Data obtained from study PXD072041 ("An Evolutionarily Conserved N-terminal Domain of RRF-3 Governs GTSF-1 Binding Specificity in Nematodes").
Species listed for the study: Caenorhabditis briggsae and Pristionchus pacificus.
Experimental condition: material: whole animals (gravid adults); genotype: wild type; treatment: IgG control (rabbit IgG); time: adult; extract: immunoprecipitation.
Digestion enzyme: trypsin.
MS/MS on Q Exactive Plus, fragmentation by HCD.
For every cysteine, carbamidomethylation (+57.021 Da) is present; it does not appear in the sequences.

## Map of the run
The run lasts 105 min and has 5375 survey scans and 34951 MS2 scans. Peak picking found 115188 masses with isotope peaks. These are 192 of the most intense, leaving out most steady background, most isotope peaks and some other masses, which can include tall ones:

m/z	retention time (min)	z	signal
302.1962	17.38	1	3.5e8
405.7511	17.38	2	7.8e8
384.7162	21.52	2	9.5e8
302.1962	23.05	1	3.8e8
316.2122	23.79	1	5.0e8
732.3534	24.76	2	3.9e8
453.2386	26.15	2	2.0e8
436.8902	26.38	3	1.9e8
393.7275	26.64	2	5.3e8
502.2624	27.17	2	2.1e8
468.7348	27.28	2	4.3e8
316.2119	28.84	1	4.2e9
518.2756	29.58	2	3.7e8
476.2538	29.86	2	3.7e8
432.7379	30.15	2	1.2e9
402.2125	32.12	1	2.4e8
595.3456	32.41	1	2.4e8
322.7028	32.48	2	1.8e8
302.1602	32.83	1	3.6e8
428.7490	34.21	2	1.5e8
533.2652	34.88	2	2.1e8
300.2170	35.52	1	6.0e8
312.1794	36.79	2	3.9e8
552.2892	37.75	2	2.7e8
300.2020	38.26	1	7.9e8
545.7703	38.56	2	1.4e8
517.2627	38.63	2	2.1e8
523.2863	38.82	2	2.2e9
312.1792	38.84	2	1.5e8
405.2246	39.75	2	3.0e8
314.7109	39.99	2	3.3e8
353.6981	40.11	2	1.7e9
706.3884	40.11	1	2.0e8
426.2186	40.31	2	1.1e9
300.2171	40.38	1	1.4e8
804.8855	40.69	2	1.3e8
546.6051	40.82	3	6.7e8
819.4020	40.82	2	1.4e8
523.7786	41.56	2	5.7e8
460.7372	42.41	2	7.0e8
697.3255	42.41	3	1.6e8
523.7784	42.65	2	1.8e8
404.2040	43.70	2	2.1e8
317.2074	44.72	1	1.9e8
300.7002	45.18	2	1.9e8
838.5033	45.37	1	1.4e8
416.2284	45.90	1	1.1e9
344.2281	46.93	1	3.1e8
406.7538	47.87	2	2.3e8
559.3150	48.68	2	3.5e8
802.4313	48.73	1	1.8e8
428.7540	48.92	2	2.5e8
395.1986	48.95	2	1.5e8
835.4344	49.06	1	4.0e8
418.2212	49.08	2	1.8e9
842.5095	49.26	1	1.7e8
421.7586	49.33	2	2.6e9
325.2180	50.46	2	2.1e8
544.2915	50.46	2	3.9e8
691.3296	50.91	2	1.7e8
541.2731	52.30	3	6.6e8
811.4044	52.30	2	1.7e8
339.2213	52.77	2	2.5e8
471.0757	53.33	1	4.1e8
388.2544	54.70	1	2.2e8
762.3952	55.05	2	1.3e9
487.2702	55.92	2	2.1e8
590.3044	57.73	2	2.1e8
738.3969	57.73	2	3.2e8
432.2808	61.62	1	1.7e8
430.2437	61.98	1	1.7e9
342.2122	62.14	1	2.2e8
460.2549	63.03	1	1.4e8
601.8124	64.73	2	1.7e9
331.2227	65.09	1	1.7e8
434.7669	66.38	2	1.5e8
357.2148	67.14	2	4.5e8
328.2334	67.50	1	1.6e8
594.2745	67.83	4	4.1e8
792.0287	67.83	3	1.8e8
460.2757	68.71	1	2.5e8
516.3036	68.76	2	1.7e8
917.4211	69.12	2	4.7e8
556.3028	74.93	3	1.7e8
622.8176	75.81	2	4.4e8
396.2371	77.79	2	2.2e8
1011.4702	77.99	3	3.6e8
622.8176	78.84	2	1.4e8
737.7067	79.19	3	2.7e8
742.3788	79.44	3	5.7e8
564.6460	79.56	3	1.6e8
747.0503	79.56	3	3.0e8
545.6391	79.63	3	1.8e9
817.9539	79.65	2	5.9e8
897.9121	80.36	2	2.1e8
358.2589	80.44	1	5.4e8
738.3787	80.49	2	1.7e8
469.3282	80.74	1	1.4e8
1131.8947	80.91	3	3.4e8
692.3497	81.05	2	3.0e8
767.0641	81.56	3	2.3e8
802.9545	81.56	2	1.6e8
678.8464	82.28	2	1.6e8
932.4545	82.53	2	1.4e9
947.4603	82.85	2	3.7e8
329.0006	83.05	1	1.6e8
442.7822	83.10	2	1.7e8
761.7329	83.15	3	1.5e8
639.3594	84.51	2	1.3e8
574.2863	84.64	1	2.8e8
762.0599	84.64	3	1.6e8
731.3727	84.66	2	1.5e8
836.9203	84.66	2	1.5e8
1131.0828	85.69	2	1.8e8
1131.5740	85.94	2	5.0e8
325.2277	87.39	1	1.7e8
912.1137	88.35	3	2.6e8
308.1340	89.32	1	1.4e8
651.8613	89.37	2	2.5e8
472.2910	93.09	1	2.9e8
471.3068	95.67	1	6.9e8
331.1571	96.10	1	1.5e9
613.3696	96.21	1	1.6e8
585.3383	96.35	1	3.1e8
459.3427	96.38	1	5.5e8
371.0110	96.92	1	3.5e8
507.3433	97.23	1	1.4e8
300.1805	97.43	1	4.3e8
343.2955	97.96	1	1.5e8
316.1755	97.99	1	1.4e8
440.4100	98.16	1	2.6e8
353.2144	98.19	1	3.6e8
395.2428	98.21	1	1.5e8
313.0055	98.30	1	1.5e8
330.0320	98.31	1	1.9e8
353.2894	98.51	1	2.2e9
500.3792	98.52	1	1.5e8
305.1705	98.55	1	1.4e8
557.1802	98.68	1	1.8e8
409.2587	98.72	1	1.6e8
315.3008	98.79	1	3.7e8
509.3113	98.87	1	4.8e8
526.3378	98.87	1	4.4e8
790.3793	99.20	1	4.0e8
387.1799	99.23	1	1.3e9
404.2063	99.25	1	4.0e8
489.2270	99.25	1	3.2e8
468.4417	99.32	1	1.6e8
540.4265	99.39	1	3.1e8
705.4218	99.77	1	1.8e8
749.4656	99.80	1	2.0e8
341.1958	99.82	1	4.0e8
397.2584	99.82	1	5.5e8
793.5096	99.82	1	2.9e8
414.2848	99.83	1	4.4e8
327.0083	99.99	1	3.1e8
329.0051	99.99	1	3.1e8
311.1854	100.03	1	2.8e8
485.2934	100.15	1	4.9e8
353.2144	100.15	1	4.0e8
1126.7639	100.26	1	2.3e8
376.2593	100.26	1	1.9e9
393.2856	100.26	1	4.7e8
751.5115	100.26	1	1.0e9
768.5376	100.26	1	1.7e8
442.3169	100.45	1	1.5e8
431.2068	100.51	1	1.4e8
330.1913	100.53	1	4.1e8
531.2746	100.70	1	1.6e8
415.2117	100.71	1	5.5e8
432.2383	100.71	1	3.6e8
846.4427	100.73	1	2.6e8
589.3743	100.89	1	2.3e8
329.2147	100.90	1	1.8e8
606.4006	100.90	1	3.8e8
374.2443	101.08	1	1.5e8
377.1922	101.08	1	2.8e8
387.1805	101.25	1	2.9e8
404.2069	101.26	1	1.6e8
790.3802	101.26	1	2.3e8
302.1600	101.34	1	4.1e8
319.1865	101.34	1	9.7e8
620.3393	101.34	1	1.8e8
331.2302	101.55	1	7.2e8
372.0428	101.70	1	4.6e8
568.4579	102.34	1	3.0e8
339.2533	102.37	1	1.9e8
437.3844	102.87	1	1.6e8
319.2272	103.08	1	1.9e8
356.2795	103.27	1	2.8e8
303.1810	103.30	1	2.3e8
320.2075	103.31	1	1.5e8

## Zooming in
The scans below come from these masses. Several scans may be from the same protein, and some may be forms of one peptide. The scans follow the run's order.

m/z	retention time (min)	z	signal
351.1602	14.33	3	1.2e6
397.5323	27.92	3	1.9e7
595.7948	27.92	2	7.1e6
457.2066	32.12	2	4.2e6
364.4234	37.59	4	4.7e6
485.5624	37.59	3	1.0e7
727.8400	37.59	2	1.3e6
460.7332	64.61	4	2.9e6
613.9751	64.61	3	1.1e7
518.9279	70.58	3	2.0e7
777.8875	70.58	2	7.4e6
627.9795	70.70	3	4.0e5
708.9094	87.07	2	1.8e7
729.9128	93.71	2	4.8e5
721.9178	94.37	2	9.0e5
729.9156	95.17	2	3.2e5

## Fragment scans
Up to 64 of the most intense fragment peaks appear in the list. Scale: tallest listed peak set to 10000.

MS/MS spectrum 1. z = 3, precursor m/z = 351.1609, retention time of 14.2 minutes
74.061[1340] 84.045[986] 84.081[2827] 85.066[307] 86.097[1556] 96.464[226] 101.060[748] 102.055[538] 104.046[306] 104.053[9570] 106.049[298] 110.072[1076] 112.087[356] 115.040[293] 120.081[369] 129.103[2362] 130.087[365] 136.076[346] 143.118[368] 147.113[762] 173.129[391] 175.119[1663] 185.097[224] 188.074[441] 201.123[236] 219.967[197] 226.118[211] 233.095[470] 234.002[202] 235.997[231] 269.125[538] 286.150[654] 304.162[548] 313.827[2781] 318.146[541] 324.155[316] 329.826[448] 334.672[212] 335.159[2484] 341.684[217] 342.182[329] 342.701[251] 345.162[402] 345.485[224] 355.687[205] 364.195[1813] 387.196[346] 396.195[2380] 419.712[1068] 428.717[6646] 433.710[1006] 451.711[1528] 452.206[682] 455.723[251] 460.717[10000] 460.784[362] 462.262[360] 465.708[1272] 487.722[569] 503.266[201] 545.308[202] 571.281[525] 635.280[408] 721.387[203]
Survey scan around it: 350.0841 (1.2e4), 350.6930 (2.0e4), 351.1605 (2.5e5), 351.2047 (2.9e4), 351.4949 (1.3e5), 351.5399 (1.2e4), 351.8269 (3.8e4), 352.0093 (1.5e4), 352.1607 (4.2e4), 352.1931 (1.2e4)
Annotated peaks: 84.05 imm E-H2O, 102.06 imm E, 104.05 imm M, 112.09 imm R-NH3, 175.12 y1, 233.10 a2, 286.15 y2-H2O, 304.16 y2, 318.15 y5²⁺, 329.83 p-CH4SO³⁺, 345.16 p-H2O³⁺, 345.49 p-NH3³⁺, 364.20 y6-CH4SO²⁺, 387.20 y6-H2O²⁺, 396.20 y6²⁺, 428.72 y7-CH4SO²⁺, 451.71 y7-H2O²⁺, 452.21 y7-NH3²⁺, 460.72 y7²⁺, 571.28 y5-CH4SO, 635.28 y5
Peptide: MERPSM[Oxidation]ER [more likely than not]
Protein: Uncharacterized protein (WBGene00111438, A0A454XUG5, Pristionchus pacificus), if the peptide is right

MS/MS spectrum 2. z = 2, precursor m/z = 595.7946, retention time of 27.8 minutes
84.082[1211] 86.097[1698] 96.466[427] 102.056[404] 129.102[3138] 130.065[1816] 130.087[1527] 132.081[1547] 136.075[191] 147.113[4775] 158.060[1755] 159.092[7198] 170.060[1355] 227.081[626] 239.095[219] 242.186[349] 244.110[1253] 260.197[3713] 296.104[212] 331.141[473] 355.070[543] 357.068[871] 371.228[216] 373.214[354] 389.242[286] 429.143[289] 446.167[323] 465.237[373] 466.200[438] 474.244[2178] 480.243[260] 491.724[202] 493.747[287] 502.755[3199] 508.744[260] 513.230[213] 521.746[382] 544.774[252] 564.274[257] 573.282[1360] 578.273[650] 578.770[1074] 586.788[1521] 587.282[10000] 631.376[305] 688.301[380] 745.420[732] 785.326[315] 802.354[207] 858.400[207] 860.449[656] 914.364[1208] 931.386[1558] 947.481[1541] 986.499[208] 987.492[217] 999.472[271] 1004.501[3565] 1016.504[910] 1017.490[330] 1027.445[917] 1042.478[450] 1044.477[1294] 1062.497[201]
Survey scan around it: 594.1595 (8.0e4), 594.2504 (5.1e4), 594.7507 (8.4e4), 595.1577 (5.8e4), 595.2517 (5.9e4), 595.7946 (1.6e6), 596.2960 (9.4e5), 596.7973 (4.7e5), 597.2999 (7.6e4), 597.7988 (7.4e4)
Annotated peaks: 84.08 imm K-NH3, 86.10 imm L/I, 102.06 imm E, 129.10 y1-H2O, 130.09 y1-NH3, 147.11 y1, 159.09 imm W, 242.19 y2-H2O, 244.11 b2, 260.20 y2, 331.14 b3, 371.23 y3-H2O, 373.21 y6²⁺, 389.24 y3, 446.17 b4, 465.24 y8-H2O²⁺, 466.20 b8²⁺, 474.24 y8²⁺, 493.75 y9-H2O²⁺, 502.76 y9²⁺, 586.79 p-H2O²⁺, 587.28 p-NH3²⁺, 631.38 y5, 688.30 b6, 745.42 y6, 785.33 b7-NH3, 802.35 b7, 860.45 y7, 914.36 b8-NH3, 931.39 b8, 947.48 y8, 986.50 y9-H2O, 1004.50 y9, 1027.45 b9-NH3, 1044.48 b9
Peptide: WGSDNKNELK [almost certain]
Protein: Uncharacterized protein (WBGene00111438, A0A454XUG5, Pristionchus pacificus)

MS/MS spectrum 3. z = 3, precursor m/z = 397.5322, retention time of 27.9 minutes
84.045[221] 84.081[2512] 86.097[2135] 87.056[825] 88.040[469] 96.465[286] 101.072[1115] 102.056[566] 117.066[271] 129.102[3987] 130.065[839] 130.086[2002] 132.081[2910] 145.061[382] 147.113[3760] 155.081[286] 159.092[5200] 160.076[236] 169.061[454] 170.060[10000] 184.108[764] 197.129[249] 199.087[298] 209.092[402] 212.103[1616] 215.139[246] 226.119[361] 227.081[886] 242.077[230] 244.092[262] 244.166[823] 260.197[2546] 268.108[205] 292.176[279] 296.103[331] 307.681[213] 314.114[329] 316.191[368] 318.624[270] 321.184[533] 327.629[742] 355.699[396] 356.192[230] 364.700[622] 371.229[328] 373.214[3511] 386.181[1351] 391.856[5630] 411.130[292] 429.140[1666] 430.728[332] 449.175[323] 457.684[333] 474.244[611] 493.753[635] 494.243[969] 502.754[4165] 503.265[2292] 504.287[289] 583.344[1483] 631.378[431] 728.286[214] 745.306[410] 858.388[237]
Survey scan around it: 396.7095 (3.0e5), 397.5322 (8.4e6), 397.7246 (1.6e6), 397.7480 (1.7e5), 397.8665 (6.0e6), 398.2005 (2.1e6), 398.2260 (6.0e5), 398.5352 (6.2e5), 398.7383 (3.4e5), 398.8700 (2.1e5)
The same neutral mass as scan 2, in a different charge state and at about the same time. The peaks in common include that scan's y1, y2, y5, y6²⁺, y8²⁺ and y9²⁺.
Annotated peaks: 84.05 imm E-H2O, 84.08 imm K-NH3, 86.10 imm L/I, 87.06 imm N, 88.04 imm D, 102.06 imm E, 117.07 int. GS-CO, 129.10 y1-H2O, 130.09 y1-NH3, 145.06 int. GS, 147.11 y1, 159.09 imm W, 244.09 int. NE, 260.20 y2, 307.68 y5-NH3²⁺, 316.19 y5²⁺, 364.70 y6-NH3²⁺, 371.23 y3-H2O, 373.21 y6²⁺, 391.86 p-NH3³⁺, 430.73 y7²⁺, 457.68 b8-NH3²⁺, 474.24 y8²⁺, 493.75 y9-H2O²⁺, 494.24 y9-NH3²⁺, 502.75 y9²⁺, 631.38 y5
Peptide: WGSDNKNELK [almost certain]
Protein: Uncharacterized protein (WBGene00111438, A0A454XUG5, Pristionchus pacificus)

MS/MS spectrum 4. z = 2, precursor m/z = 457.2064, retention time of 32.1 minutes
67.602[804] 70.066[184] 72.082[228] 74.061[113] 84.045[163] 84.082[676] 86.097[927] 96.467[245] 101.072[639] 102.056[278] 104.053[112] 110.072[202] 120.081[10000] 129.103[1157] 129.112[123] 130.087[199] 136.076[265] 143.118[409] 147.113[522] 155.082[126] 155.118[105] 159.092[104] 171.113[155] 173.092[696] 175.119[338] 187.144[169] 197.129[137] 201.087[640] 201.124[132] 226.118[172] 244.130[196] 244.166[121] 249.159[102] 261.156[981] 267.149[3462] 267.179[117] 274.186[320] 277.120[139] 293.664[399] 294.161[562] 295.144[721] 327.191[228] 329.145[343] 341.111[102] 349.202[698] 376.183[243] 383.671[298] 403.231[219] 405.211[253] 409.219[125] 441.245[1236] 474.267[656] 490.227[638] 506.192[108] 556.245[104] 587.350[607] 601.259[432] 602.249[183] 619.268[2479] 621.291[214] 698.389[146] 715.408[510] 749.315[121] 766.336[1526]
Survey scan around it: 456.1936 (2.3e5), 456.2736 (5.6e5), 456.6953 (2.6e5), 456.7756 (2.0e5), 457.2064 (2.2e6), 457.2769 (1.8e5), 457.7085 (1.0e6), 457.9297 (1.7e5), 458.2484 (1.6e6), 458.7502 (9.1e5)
Annotated peaks: 84.05 imm E-H2O, 84.08 imm K-NH3, 102.06 imm E, 120.08 imm F, 129.10 y1-H2O, 130.09 y1-NH3, 147.11 y1, 244.13 y2-NH3, 261.16 y2, 267.15 a2, 277.12 int. FE, 295.14 b2, 376.18 y3, 383.67 y6²⁺, 490.23 y4, 601.26 y5-H2O, 619.27 y5, 749.32 y6-NH3, 766.34 y6
Peptide: FFENDNK [almost certain]
Protein: Uncharacterized protein (WBGene00111438, A0A454XUG5, Pristionchus pacificus)

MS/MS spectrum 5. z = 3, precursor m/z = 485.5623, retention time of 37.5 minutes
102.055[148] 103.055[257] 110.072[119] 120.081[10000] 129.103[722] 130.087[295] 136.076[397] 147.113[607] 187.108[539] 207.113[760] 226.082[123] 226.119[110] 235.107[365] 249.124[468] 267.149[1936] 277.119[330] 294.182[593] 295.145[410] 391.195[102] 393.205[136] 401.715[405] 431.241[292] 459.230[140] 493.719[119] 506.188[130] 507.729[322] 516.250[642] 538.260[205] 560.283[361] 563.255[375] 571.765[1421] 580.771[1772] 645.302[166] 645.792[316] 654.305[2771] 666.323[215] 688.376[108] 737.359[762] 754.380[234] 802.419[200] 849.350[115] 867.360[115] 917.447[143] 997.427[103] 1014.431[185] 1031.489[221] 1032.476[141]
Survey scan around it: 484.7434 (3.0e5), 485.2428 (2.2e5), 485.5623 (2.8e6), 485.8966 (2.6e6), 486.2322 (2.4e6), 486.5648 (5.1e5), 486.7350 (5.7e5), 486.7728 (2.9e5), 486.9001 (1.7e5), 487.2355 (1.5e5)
Relative to scan 4, the neutral mass is about 541.27 Da heavier. Shared peaks include scan 4's b2 and y1. Shifted by that mass, divided by the ion's charge: that scan's y2 to 802.42 (y6 here), y3 to 917.45 (y7 here), y4 to 1031.49 (y8 here), y6²⁺ to 654.31 (y10²⁺ here).
Annotated peaks: 102.06 imm E, 110.07 imm H, 120.08 imm F, 129.10 y1-H2O, 130.09 y1-NH3, 147.11 y1, 249.12 int. FE-CO, 267.15 a2, 277.12 int. FE, 294.18 y2, 295.15 b2, 393.21 y6-NH3²⁺, 401.72 y6²⁺, 431.24 y3, 459.23 y7²⁺, 506.19 int. FEND, 516.25 y8²⁺, 560.28 y4, 571.77 y9-H2O²⁺, 580.77 y9²⁺, 645.30 y10-H2O²⁺, 654.31 y10²⁺, 688.38 y5, 802.42 y6, 917.45 y7, 1031.49 y8
Peptide: FFENDNKEHFK [almost certain]
Protein: Uncharacterized protein (WBGene00111438, A0A454XUG5, Pristionchus pacificus)

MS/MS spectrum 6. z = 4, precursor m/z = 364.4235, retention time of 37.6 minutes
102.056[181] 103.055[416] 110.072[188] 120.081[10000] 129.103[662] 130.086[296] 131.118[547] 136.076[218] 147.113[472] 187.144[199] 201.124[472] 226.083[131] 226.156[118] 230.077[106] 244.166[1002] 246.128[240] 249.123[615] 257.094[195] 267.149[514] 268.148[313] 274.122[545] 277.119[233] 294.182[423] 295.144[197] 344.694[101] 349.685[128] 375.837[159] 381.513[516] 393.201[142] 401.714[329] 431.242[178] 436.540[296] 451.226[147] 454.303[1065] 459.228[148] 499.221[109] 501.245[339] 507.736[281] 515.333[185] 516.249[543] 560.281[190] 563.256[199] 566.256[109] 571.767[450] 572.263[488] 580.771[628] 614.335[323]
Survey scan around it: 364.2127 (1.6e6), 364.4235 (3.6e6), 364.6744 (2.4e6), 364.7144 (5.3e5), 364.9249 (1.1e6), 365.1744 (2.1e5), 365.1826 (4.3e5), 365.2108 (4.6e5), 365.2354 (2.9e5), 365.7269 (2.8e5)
The same neutral mass as scan 5, at another charge and at about the same time. Shared peaks include that scan's y1, y2, y3, y4, y6²⁺, y7²⁺, y8²⁺ and y9²⁺.
Annotated peaks: 102.06 imm E, 110.07 imm H, 120.08 imm F, 129.10 y1-H2O, 130.09 y1-NH3, 147.11 y1, 230.08 int. ND, 249.12 int. FE-CO, 267.15 a2, 268.15 y6³⁺, 277.12 int. FE, 294.18 y2, 295.14 b2, 344.69 y5²⁺, 393.20 y6-NH3²⁺, 401.71 y6²⁺, 431.24 y3, 436.54 y10³⁺, 459.23 y7²⁺, 507.74 y8-NH3²⁺, 516.25 y8²⁺, 560.28 y4, 571.77 y9-H2O²⁺, 572.26 y9-NH3²⁺, 580.77 y9²⁺
Peptide: FFENDNKEHFK [almost certain]
Protein: Uncharacterized protein (WBGene00111438, A0A454XUG5, Pristionchus pacificus)

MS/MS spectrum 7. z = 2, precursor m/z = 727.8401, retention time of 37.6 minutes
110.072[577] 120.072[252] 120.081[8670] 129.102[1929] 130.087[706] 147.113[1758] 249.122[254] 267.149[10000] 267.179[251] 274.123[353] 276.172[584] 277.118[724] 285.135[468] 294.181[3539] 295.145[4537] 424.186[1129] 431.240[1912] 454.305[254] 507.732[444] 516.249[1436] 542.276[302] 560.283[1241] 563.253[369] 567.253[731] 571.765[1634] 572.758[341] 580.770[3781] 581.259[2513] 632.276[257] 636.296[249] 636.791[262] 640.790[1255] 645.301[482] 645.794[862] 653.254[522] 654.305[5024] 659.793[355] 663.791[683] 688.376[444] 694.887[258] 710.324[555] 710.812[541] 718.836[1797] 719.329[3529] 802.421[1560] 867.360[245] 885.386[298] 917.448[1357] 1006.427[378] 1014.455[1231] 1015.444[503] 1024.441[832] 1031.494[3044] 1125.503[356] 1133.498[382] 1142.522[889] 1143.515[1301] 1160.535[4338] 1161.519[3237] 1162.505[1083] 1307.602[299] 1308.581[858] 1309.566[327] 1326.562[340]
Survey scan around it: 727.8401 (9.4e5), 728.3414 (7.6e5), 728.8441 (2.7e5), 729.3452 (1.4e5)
Same neutral mass as scan 5, at another charge and at about the same time. The peaks in common include scan 5's y4, y5, y6, y7, y8, y8²⁺, y9²⁺ and y10²⁺.
Annotated peaks: 110.07 imm H, 120.08 imm F, 129.10 y1-H2O, 130.09 y1-NH3, 147.11 y1, 249.12 int. FE-CO, 267.15 a2, 276.17 y2-H2O, 277.12 int. FE, 285.14 int. HF, 294.18 y2, 295.15 b2, 424.19 b3, 431.24 y3, 507.73 y8-NH3²⁺, 516.25 y8²⁺, 542.28 y4-H2O, 560.28 y4, 571.77 y9-H2O²⁺, 580.77 y9²⁺, 645.30 y10-H2O²⁺, 645.79 y10-NH3²⁺, 653.25 b5, 654.31 y10²⁺, 688.38 y5, 718.84 p-H2O²⁺, 719.33 p-NH3²⁺, 802.42 y6, 917.45 y7, 1006.43 b8-H2O, 1024.44 b8, 1031.49 y8, 1142.52 y9-H2O, 1143.52 y9-NH3, 1160.54 y9, 1307.60 y10
Peptide: FFENDNKEHFK [almost certain]
Protein: Uncharacterized protein (WBGene00111438, A0A454XUG5, Pristionchus pacificus)

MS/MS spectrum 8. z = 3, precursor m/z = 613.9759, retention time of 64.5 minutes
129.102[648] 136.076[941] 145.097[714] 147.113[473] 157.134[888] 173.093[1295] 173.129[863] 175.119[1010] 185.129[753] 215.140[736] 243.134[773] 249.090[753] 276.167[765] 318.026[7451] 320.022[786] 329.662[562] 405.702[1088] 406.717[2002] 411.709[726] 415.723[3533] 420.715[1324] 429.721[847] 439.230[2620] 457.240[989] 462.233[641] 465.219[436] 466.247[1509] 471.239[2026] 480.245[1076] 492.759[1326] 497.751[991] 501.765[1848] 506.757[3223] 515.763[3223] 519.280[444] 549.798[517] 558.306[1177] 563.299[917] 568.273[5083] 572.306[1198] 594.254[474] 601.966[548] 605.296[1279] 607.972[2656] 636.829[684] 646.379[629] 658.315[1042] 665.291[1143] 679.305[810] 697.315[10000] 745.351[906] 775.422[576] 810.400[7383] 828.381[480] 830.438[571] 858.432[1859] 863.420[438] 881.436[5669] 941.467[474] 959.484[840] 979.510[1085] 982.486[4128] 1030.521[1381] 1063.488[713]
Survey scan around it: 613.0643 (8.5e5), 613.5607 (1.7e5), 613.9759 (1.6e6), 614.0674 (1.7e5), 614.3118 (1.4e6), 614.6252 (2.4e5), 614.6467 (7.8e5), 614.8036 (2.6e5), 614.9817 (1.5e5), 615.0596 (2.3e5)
Annotated peaks: 136.08 imm Y, 145.10 int. TA-CO, 157.13 int. AL-CO, 173.09 int. TA, 175.12 y1, 185.13 int. AL, 215.14 int. LT, 243.13 int. LE, 276.17 y2, 329.66 b5²⁺, 405.70 y6²⁺, 420.72 b7-H2O²⁺, 429.72 b7²⁺, 439.23 y3, 471.24 b8-H2O²⁺, 480.25 b8²⁺, 506.76 b9-H2O²⁺, 515.76 b9²⁺, 563.30 b10-H2O²⁺, 568.27 y4, 572.31 b10²⁺, 607.97 p-H2O³⁺, 636.83 b11²⁺, 658.32 b5, 679.31 y5-H2O, 697.32 y5, 745.35 b6, 810.40 y6, 830.44 a7, 858.43 b7, 863.42 y7-H2O, 881.44 y7, 941.47 b8-H2O, 959.48 b8, 982.49 y8, 1030.52 b9
Peptide: ERKEDSLTALEEYTR [almost certain]
Protein: Uncharacterized protein (WBGene00111438, A0A454XUG5, Pristionchus pacificus)

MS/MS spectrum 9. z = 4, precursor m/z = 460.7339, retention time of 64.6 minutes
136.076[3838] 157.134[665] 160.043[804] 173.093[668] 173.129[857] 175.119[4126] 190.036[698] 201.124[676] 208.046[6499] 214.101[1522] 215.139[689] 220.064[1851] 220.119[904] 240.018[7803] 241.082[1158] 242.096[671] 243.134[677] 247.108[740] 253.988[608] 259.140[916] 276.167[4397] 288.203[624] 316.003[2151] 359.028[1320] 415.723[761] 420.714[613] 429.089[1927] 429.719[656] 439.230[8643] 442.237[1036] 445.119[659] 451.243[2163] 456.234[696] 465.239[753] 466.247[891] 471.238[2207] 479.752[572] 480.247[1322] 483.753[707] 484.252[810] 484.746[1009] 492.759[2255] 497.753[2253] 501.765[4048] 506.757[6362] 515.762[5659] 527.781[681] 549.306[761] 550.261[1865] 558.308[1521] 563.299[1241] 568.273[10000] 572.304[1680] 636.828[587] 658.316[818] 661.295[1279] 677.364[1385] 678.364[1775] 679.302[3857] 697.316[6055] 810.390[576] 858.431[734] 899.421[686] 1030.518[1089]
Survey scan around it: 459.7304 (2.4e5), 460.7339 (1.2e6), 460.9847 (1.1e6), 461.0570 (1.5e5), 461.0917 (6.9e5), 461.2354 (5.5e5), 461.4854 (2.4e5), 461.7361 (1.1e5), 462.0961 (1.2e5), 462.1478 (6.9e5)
Same neutral mass as scan 8, at another charge and at about the same time. Shared peaks include that scan's b9²⁺, b10²⁺, b11²⁺, y1, y2, y3, y4 and y5.
Annotated peaks: 136.08 imm Y, 173.09 int. TA, 173.13 int. SL-CO, 175.12 y1, 201.12 int. SL, 215.14 int. LT, 220.12 y3²⁺, 243.13 int. LE, 259.14 y2-NH3, 276.17 y2, 420.71 b7-H2O²⁺, 429.72 b7²⁺, 439.23 y3, 456.23 p-H2O⁴⁺, 471.24 b8-H2O²⁺, 480.25 b8²⁺, 506.76 b9-H2O²⁺, 515.76 b9²⁺, 550.26 y4-H2O, 563.30 b10-H2O²⁺, 568.27 y4, 572.30 b10²⁺, 636.83 b11²⁺, 658.32 b5, 679.30 y5-H2O, 697.32 y5, 858.43 b7, 1030.52 b9
Peptide: ERKEDSLTALEEYTR [almost certain]
Protein: Uncharacterized protein (WBGene00111438, A0A454XUG5, Pristionchus pacificus)

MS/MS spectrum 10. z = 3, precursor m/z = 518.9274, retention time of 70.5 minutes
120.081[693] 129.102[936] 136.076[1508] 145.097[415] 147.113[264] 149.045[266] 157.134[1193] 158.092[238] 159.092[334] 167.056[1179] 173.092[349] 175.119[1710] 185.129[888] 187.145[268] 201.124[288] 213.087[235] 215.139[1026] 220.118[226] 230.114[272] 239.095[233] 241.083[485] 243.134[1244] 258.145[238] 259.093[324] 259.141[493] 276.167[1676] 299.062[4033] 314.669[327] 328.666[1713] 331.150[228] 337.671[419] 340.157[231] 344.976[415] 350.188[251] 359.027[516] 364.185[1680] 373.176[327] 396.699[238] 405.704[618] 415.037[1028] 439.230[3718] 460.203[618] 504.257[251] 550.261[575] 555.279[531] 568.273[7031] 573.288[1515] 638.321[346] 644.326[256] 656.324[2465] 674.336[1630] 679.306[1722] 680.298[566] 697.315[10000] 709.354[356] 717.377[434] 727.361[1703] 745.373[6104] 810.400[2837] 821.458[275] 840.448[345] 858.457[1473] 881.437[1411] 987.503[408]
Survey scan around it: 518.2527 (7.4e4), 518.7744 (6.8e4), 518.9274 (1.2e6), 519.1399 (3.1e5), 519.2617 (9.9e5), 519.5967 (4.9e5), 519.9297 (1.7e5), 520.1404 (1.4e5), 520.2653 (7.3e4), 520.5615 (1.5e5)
Relative to scan 8, this peptide measures about 285.15 Da lighter. Recurring here: that scan's y1, y2, y3, y4, y5, y6, y6²⁺ and y7. Shifted by that mass, divided by the ion's charge: that scan's b5 to 373.18 (b3 here), b6 to 460.20 (b4 here), b7 to 573.29 (b5 here), b8 to 674.34 (b6 here), b8²⁺ to 337.67 (b6²⁺ here).
Annotated peaks: 136.08 imm Y, 145.10 int. TA-CO, 157.13 int. AL-CO, 158.09 y1-NH3, 173.09 int. TA, 175.12 y1, 185.13 int. AL, 187.15 int. LT-CO, 201.12 int. SL, 215.14 int. LT, 220.12 y3²⁺, 241.08 int. EE-H2O, 243.13 int. LE, 258.15 b2, 259.09 int. EE, 259.14 y2-NH3, 276.17 y2, 328.67 b6-H2O²⁺, 337.67 b6²⁺, 340.16 y5-H2O²⁺, 364.19 b7-H2O²⁺, 373.18 b3, 396.70 y6-H2O²⁺, 405.70 y6²⁺, 439.23 y3, 460.20 b4, 550.26 y4-H2O, 555.28 b5-H2O, 568.27 y4, 573.29 b5, 656.32 b6-H2O, 674.34 b6, 679.31 y5-H2O, 697.32 y5, 717.38 a7, 727.36 b7-H2O, 745.37 b7, 810.40 y6, 840.45 b8-H2O, 858.46 b8, 881.44 y7, 987.50 b9
Peptide: KEDSLTALEEYTR [almost certain]
Protein: Uncharacterized protein (WBGene00111438, A0A454XUG5, Pristionchus pacificus)

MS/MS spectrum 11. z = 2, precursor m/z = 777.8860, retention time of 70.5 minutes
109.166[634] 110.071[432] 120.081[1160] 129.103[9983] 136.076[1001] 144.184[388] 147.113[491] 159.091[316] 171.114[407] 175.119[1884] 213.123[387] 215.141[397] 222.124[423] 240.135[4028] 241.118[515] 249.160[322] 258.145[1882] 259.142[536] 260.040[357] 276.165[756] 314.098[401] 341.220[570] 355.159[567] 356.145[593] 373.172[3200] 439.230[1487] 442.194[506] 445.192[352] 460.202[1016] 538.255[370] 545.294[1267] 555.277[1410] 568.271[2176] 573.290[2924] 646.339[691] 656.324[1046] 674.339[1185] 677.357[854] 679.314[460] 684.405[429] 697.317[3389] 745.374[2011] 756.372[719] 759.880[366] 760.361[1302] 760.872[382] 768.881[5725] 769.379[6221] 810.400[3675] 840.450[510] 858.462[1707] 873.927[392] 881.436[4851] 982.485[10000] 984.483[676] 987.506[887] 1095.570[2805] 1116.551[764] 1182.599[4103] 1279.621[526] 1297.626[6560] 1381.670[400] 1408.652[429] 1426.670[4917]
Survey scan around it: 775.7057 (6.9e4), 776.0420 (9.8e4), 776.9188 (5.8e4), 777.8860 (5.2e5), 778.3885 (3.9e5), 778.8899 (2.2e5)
The same neutral mass as scan 10, at another charge and at about the same time. Recurring here: that scan's b9, y1, y2, y3, y4, y5, y6 and y7.
Annotated peaks: 136.08 imm Y, 175.12 y1, 215.14 int. LT, 240.14 b2-H2O, 241.12 b2-NH3, 258.15 b2, 259.14 y2-NH3, 276.17 y2, 355.16 b3-H2O, 356.15 b3-NH3, 373.17 b3, 439.23 y3, 442.19 b4-H2O, 445.19 int. EDSL, 460.20 b4, 545.29 a5, 555.28 b5-H2O, 568.27 y4, 573.29 b5, 646.34 a6, 656.32 b6-H2O, 674.34 b6, 697.32 y5, 745.37 b7, 768.88 p-H2O²⁺, 769.38 p-NH3²⁺, 810.40 y6, 840.45 b8-H2O, 858.46 b8, 881.44 y7, 982.49 y8, 987.51 b9, 1095.57 y9, 1116.55 b10, 1182.60 y10, 1297.63 y11, 1408.65 y12-H2O, 1426.67 y12
Peptide: KEDSLTALEEYTR [almost certain]
Protein: Uncharacterized protein (WBGene00111438, A0A454XUG5, Pristionchus pacificus)

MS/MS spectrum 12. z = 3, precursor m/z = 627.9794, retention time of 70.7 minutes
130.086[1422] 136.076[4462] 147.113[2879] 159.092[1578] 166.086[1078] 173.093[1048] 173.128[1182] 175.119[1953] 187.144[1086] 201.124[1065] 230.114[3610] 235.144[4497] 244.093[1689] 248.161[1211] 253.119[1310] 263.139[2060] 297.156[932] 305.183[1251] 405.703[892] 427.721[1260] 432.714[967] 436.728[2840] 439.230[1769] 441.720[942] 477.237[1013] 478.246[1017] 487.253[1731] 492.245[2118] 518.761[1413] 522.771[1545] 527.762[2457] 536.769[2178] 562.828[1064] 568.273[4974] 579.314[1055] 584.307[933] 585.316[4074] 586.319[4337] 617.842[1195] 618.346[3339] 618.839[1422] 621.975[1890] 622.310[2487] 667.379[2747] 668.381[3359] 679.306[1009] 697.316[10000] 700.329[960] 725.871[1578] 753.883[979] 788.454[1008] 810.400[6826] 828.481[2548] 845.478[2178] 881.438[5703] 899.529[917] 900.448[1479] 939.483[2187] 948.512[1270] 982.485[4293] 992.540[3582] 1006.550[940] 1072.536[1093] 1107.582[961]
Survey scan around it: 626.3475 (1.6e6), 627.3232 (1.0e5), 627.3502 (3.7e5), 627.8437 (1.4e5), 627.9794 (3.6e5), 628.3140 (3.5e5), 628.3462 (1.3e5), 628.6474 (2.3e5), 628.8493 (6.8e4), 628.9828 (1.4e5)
Annotated peaks: no ion series assigned
Peptide: no confident match

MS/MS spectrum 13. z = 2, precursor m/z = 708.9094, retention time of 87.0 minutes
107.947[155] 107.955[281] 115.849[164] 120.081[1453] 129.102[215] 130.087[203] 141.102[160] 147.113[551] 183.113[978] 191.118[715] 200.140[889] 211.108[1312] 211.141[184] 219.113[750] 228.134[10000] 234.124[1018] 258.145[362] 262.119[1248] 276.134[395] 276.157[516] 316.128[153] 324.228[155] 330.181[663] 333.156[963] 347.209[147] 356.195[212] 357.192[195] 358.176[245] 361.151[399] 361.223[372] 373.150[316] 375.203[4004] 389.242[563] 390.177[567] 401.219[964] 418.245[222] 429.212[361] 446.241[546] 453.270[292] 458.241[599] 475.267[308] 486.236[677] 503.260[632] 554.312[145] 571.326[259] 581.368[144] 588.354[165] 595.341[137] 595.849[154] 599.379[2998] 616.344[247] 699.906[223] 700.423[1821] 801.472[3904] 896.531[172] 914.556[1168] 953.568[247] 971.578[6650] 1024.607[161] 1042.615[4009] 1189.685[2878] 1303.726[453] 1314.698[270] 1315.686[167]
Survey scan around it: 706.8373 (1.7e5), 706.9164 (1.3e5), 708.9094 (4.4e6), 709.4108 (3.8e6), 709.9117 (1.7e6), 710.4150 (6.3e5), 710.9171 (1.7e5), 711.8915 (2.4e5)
Annotated peaks: 120.08 imm F, 129.10 y1-H2O, 130.09 y1-NH3, 147.11 y1, 191.12 int. FA-CO, 200.14 a2, 211.11 b2-NH3, 219.11 int. FA, 228.13 b2, 234.12 int. NF-CO, 258.15 y2-H2O, 262.12 int. NF, 276.13 int. FAG, 276.16 y2, 324.23 int. PLL, 333.16 int. NFA, 347.21 a3, 357.19 b3-H2O, 358.18 b3-NH3, 375.20 b3, 389.24 y3, 390.18 int. NFAG, 418.25 a4, 429.21 b4-NH3, 446.24 b4, 453.27 int. PLLE, 475.27 a5, 486.24 b5-NH3, 503.26 b5, 581.37 y5-H2O, 588.35 a6, 595.34 y11²⁺, 599.38 y5, 616.34 b6, 699.91 p-H2O²⁺, 700.42 y6, 801.47 y7, 914.56 y8, 953.57 y9-H2O, 971.58 y9, 1024.61 y10-H2O, 1042.62 y10, 1189.69 y11, 1303.73 y12
Peptide: INFAGLTTPLLEK [almost certain]
Protein: Uncharacterized protein (WBGene00111438, A0A454XUG5, Pristionchus pacificus)

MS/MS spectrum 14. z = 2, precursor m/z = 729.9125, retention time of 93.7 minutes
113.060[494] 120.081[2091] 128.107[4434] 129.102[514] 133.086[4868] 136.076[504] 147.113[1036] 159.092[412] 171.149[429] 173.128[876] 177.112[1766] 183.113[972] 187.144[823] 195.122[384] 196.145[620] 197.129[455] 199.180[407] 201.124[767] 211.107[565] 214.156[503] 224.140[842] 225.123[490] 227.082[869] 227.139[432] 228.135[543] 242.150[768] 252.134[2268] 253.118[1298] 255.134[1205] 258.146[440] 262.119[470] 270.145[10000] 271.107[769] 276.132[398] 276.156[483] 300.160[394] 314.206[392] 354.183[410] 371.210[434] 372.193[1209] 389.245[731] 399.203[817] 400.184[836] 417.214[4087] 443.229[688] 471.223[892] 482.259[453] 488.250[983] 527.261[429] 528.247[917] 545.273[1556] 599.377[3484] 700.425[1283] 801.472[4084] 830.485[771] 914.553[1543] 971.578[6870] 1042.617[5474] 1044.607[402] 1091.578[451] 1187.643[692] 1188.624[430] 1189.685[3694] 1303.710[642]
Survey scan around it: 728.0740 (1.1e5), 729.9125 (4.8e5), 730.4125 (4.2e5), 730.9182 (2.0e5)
Annotated peaks: no ion series assigned
Peptide: none found

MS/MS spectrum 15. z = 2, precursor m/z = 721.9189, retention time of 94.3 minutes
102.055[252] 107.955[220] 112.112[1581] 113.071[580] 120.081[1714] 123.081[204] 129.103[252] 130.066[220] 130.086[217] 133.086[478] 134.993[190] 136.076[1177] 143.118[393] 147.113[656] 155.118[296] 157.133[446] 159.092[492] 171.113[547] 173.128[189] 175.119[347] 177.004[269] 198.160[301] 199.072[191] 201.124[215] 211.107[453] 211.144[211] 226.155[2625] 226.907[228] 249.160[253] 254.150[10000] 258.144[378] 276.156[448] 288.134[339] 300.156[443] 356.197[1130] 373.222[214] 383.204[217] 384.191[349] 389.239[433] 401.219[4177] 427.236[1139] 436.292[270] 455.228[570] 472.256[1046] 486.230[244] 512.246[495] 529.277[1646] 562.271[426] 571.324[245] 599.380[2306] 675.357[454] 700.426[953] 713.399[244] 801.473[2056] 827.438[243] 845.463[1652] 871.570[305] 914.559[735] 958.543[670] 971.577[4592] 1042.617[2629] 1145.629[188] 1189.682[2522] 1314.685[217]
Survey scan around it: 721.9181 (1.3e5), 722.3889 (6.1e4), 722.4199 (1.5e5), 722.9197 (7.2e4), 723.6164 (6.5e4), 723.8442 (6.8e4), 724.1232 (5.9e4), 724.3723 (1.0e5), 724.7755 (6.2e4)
Against scan 13, the neutral mass is about 26.02 Da heavier. The peaks in common include scan 13's y3, y5, y6, y7, y8, y9, y10 and y11. Moved by the same mass: that scan's b2 to 254.15, b3 to 401.22, b4 to 472.26, b5 to 529.28.
Annotated peaks: 102.06 imm E, 112.11 a1, 120.08 imm F, 129.10 y1-H2O, 130.09 y1-NH3, 143.12 int. GL-CO, 147.11 y1, 171.11 int. GL, 211.14 int. PL, 226.16 a2, 254.15 b2, 258.14 y2-H2O, 276.16 y2, 300.16 int. TTP, 373.22 a3, 383.20 b3-H2O, 384.19 b3-NH3, 389.24 y3, 401.22 b3, 455.23 b4-NH3, 472.26 b4, 512.25 b5-NH3, 529.28 b5, 599.38 y5, 700.43 y6, 713.40 p-NH3²⁺, 801.47 y7, 827.44 b8-NH3, 914.56 y8, 971.58 y9, 1042.62 y10, 1189.68 y11
Peptide: [Delta:H(2)C(2)]-INFAGLTTPLLEK [highly likely]
Protein: Uncharacterized protein (WBGene00111438, A0A454XUG5, Pristionchus pacificus)

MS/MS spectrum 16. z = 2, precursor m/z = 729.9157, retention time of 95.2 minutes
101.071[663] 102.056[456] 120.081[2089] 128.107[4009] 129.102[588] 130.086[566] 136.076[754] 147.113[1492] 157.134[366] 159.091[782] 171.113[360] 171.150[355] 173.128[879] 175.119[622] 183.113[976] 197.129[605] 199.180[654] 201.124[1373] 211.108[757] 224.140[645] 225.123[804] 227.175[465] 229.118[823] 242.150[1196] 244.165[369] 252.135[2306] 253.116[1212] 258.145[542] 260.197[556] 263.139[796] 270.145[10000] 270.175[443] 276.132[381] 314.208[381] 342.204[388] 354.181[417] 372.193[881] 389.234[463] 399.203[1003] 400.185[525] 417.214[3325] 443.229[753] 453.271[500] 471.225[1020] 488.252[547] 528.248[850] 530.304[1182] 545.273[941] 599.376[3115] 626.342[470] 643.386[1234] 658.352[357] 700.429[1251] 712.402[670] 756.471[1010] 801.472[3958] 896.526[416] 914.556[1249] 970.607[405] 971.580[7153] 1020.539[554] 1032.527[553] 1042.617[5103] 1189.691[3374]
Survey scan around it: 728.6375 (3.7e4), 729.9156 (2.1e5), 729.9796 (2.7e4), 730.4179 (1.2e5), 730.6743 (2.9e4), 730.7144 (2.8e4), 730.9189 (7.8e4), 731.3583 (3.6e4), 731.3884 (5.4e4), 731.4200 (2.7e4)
Annotated peaks: no ion series assigned
Peptide: no reliable match

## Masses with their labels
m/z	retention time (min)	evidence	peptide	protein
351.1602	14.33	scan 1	MERPSM[Oxidation]ER (uncertain)	Uncharacterized protein (A0A454XUG5), if the peptide is right
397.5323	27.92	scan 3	WGSDNKNELK	Uncharacterized protein (A0A454XUG5)
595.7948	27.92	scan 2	WGSDNKNELK	Uncharacterized protein (A0A454XUG5)
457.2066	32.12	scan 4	FFENDNK	Uncharacterized protein (A0A454XUG5)
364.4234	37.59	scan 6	FFENDNKEHFK	Uncharacterized protein (A0A454XUG5)
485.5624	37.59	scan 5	FFENDNKEHFK	Uncharacterized protein (A0A454XUG5)
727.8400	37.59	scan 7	FFENDNKEHFK	Uncharacterized protein (A0A454XUG5)
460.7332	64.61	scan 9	ERKEDSLTALEEYTR	Uncharacterized protein (A0A454XUG5)
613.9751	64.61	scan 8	ERKEDSLTALEEYTR	Uncharacterized protein (A0A454XUG5)
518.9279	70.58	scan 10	KEDSLTALEEYTR	Uncharacterized protein (A0A454XUG5)
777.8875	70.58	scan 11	KEDSLTALEEYTR	Uncharacterized protein (A0A454XUG5)
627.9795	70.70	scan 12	unlabelled	-
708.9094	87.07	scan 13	INFAGLTTPLLEK	Uncharacterized protein (A0A454XUG5)
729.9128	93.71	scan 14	unlabelled	-
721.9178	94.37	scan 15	[Delta:H(2)C(2)]-INFAGLTTPLLEK	Uncharacterized protein (A0A454XUG5)
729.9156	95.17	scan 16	unlabelled	-

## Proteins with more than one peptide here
- Scans 2, 3, 4, 5, 6, 7, 8, 9, 10, 11, 13 and 15: 6 peptides of Uncharacterized protein (WBGene00111438, A0A454XUG5, Pristionchus pacificus). These scans cover residues 1102-1112, 1179-1191, 1232-1241 and 1264-1278 of its 1709 residues. Scan 1 may belong here too.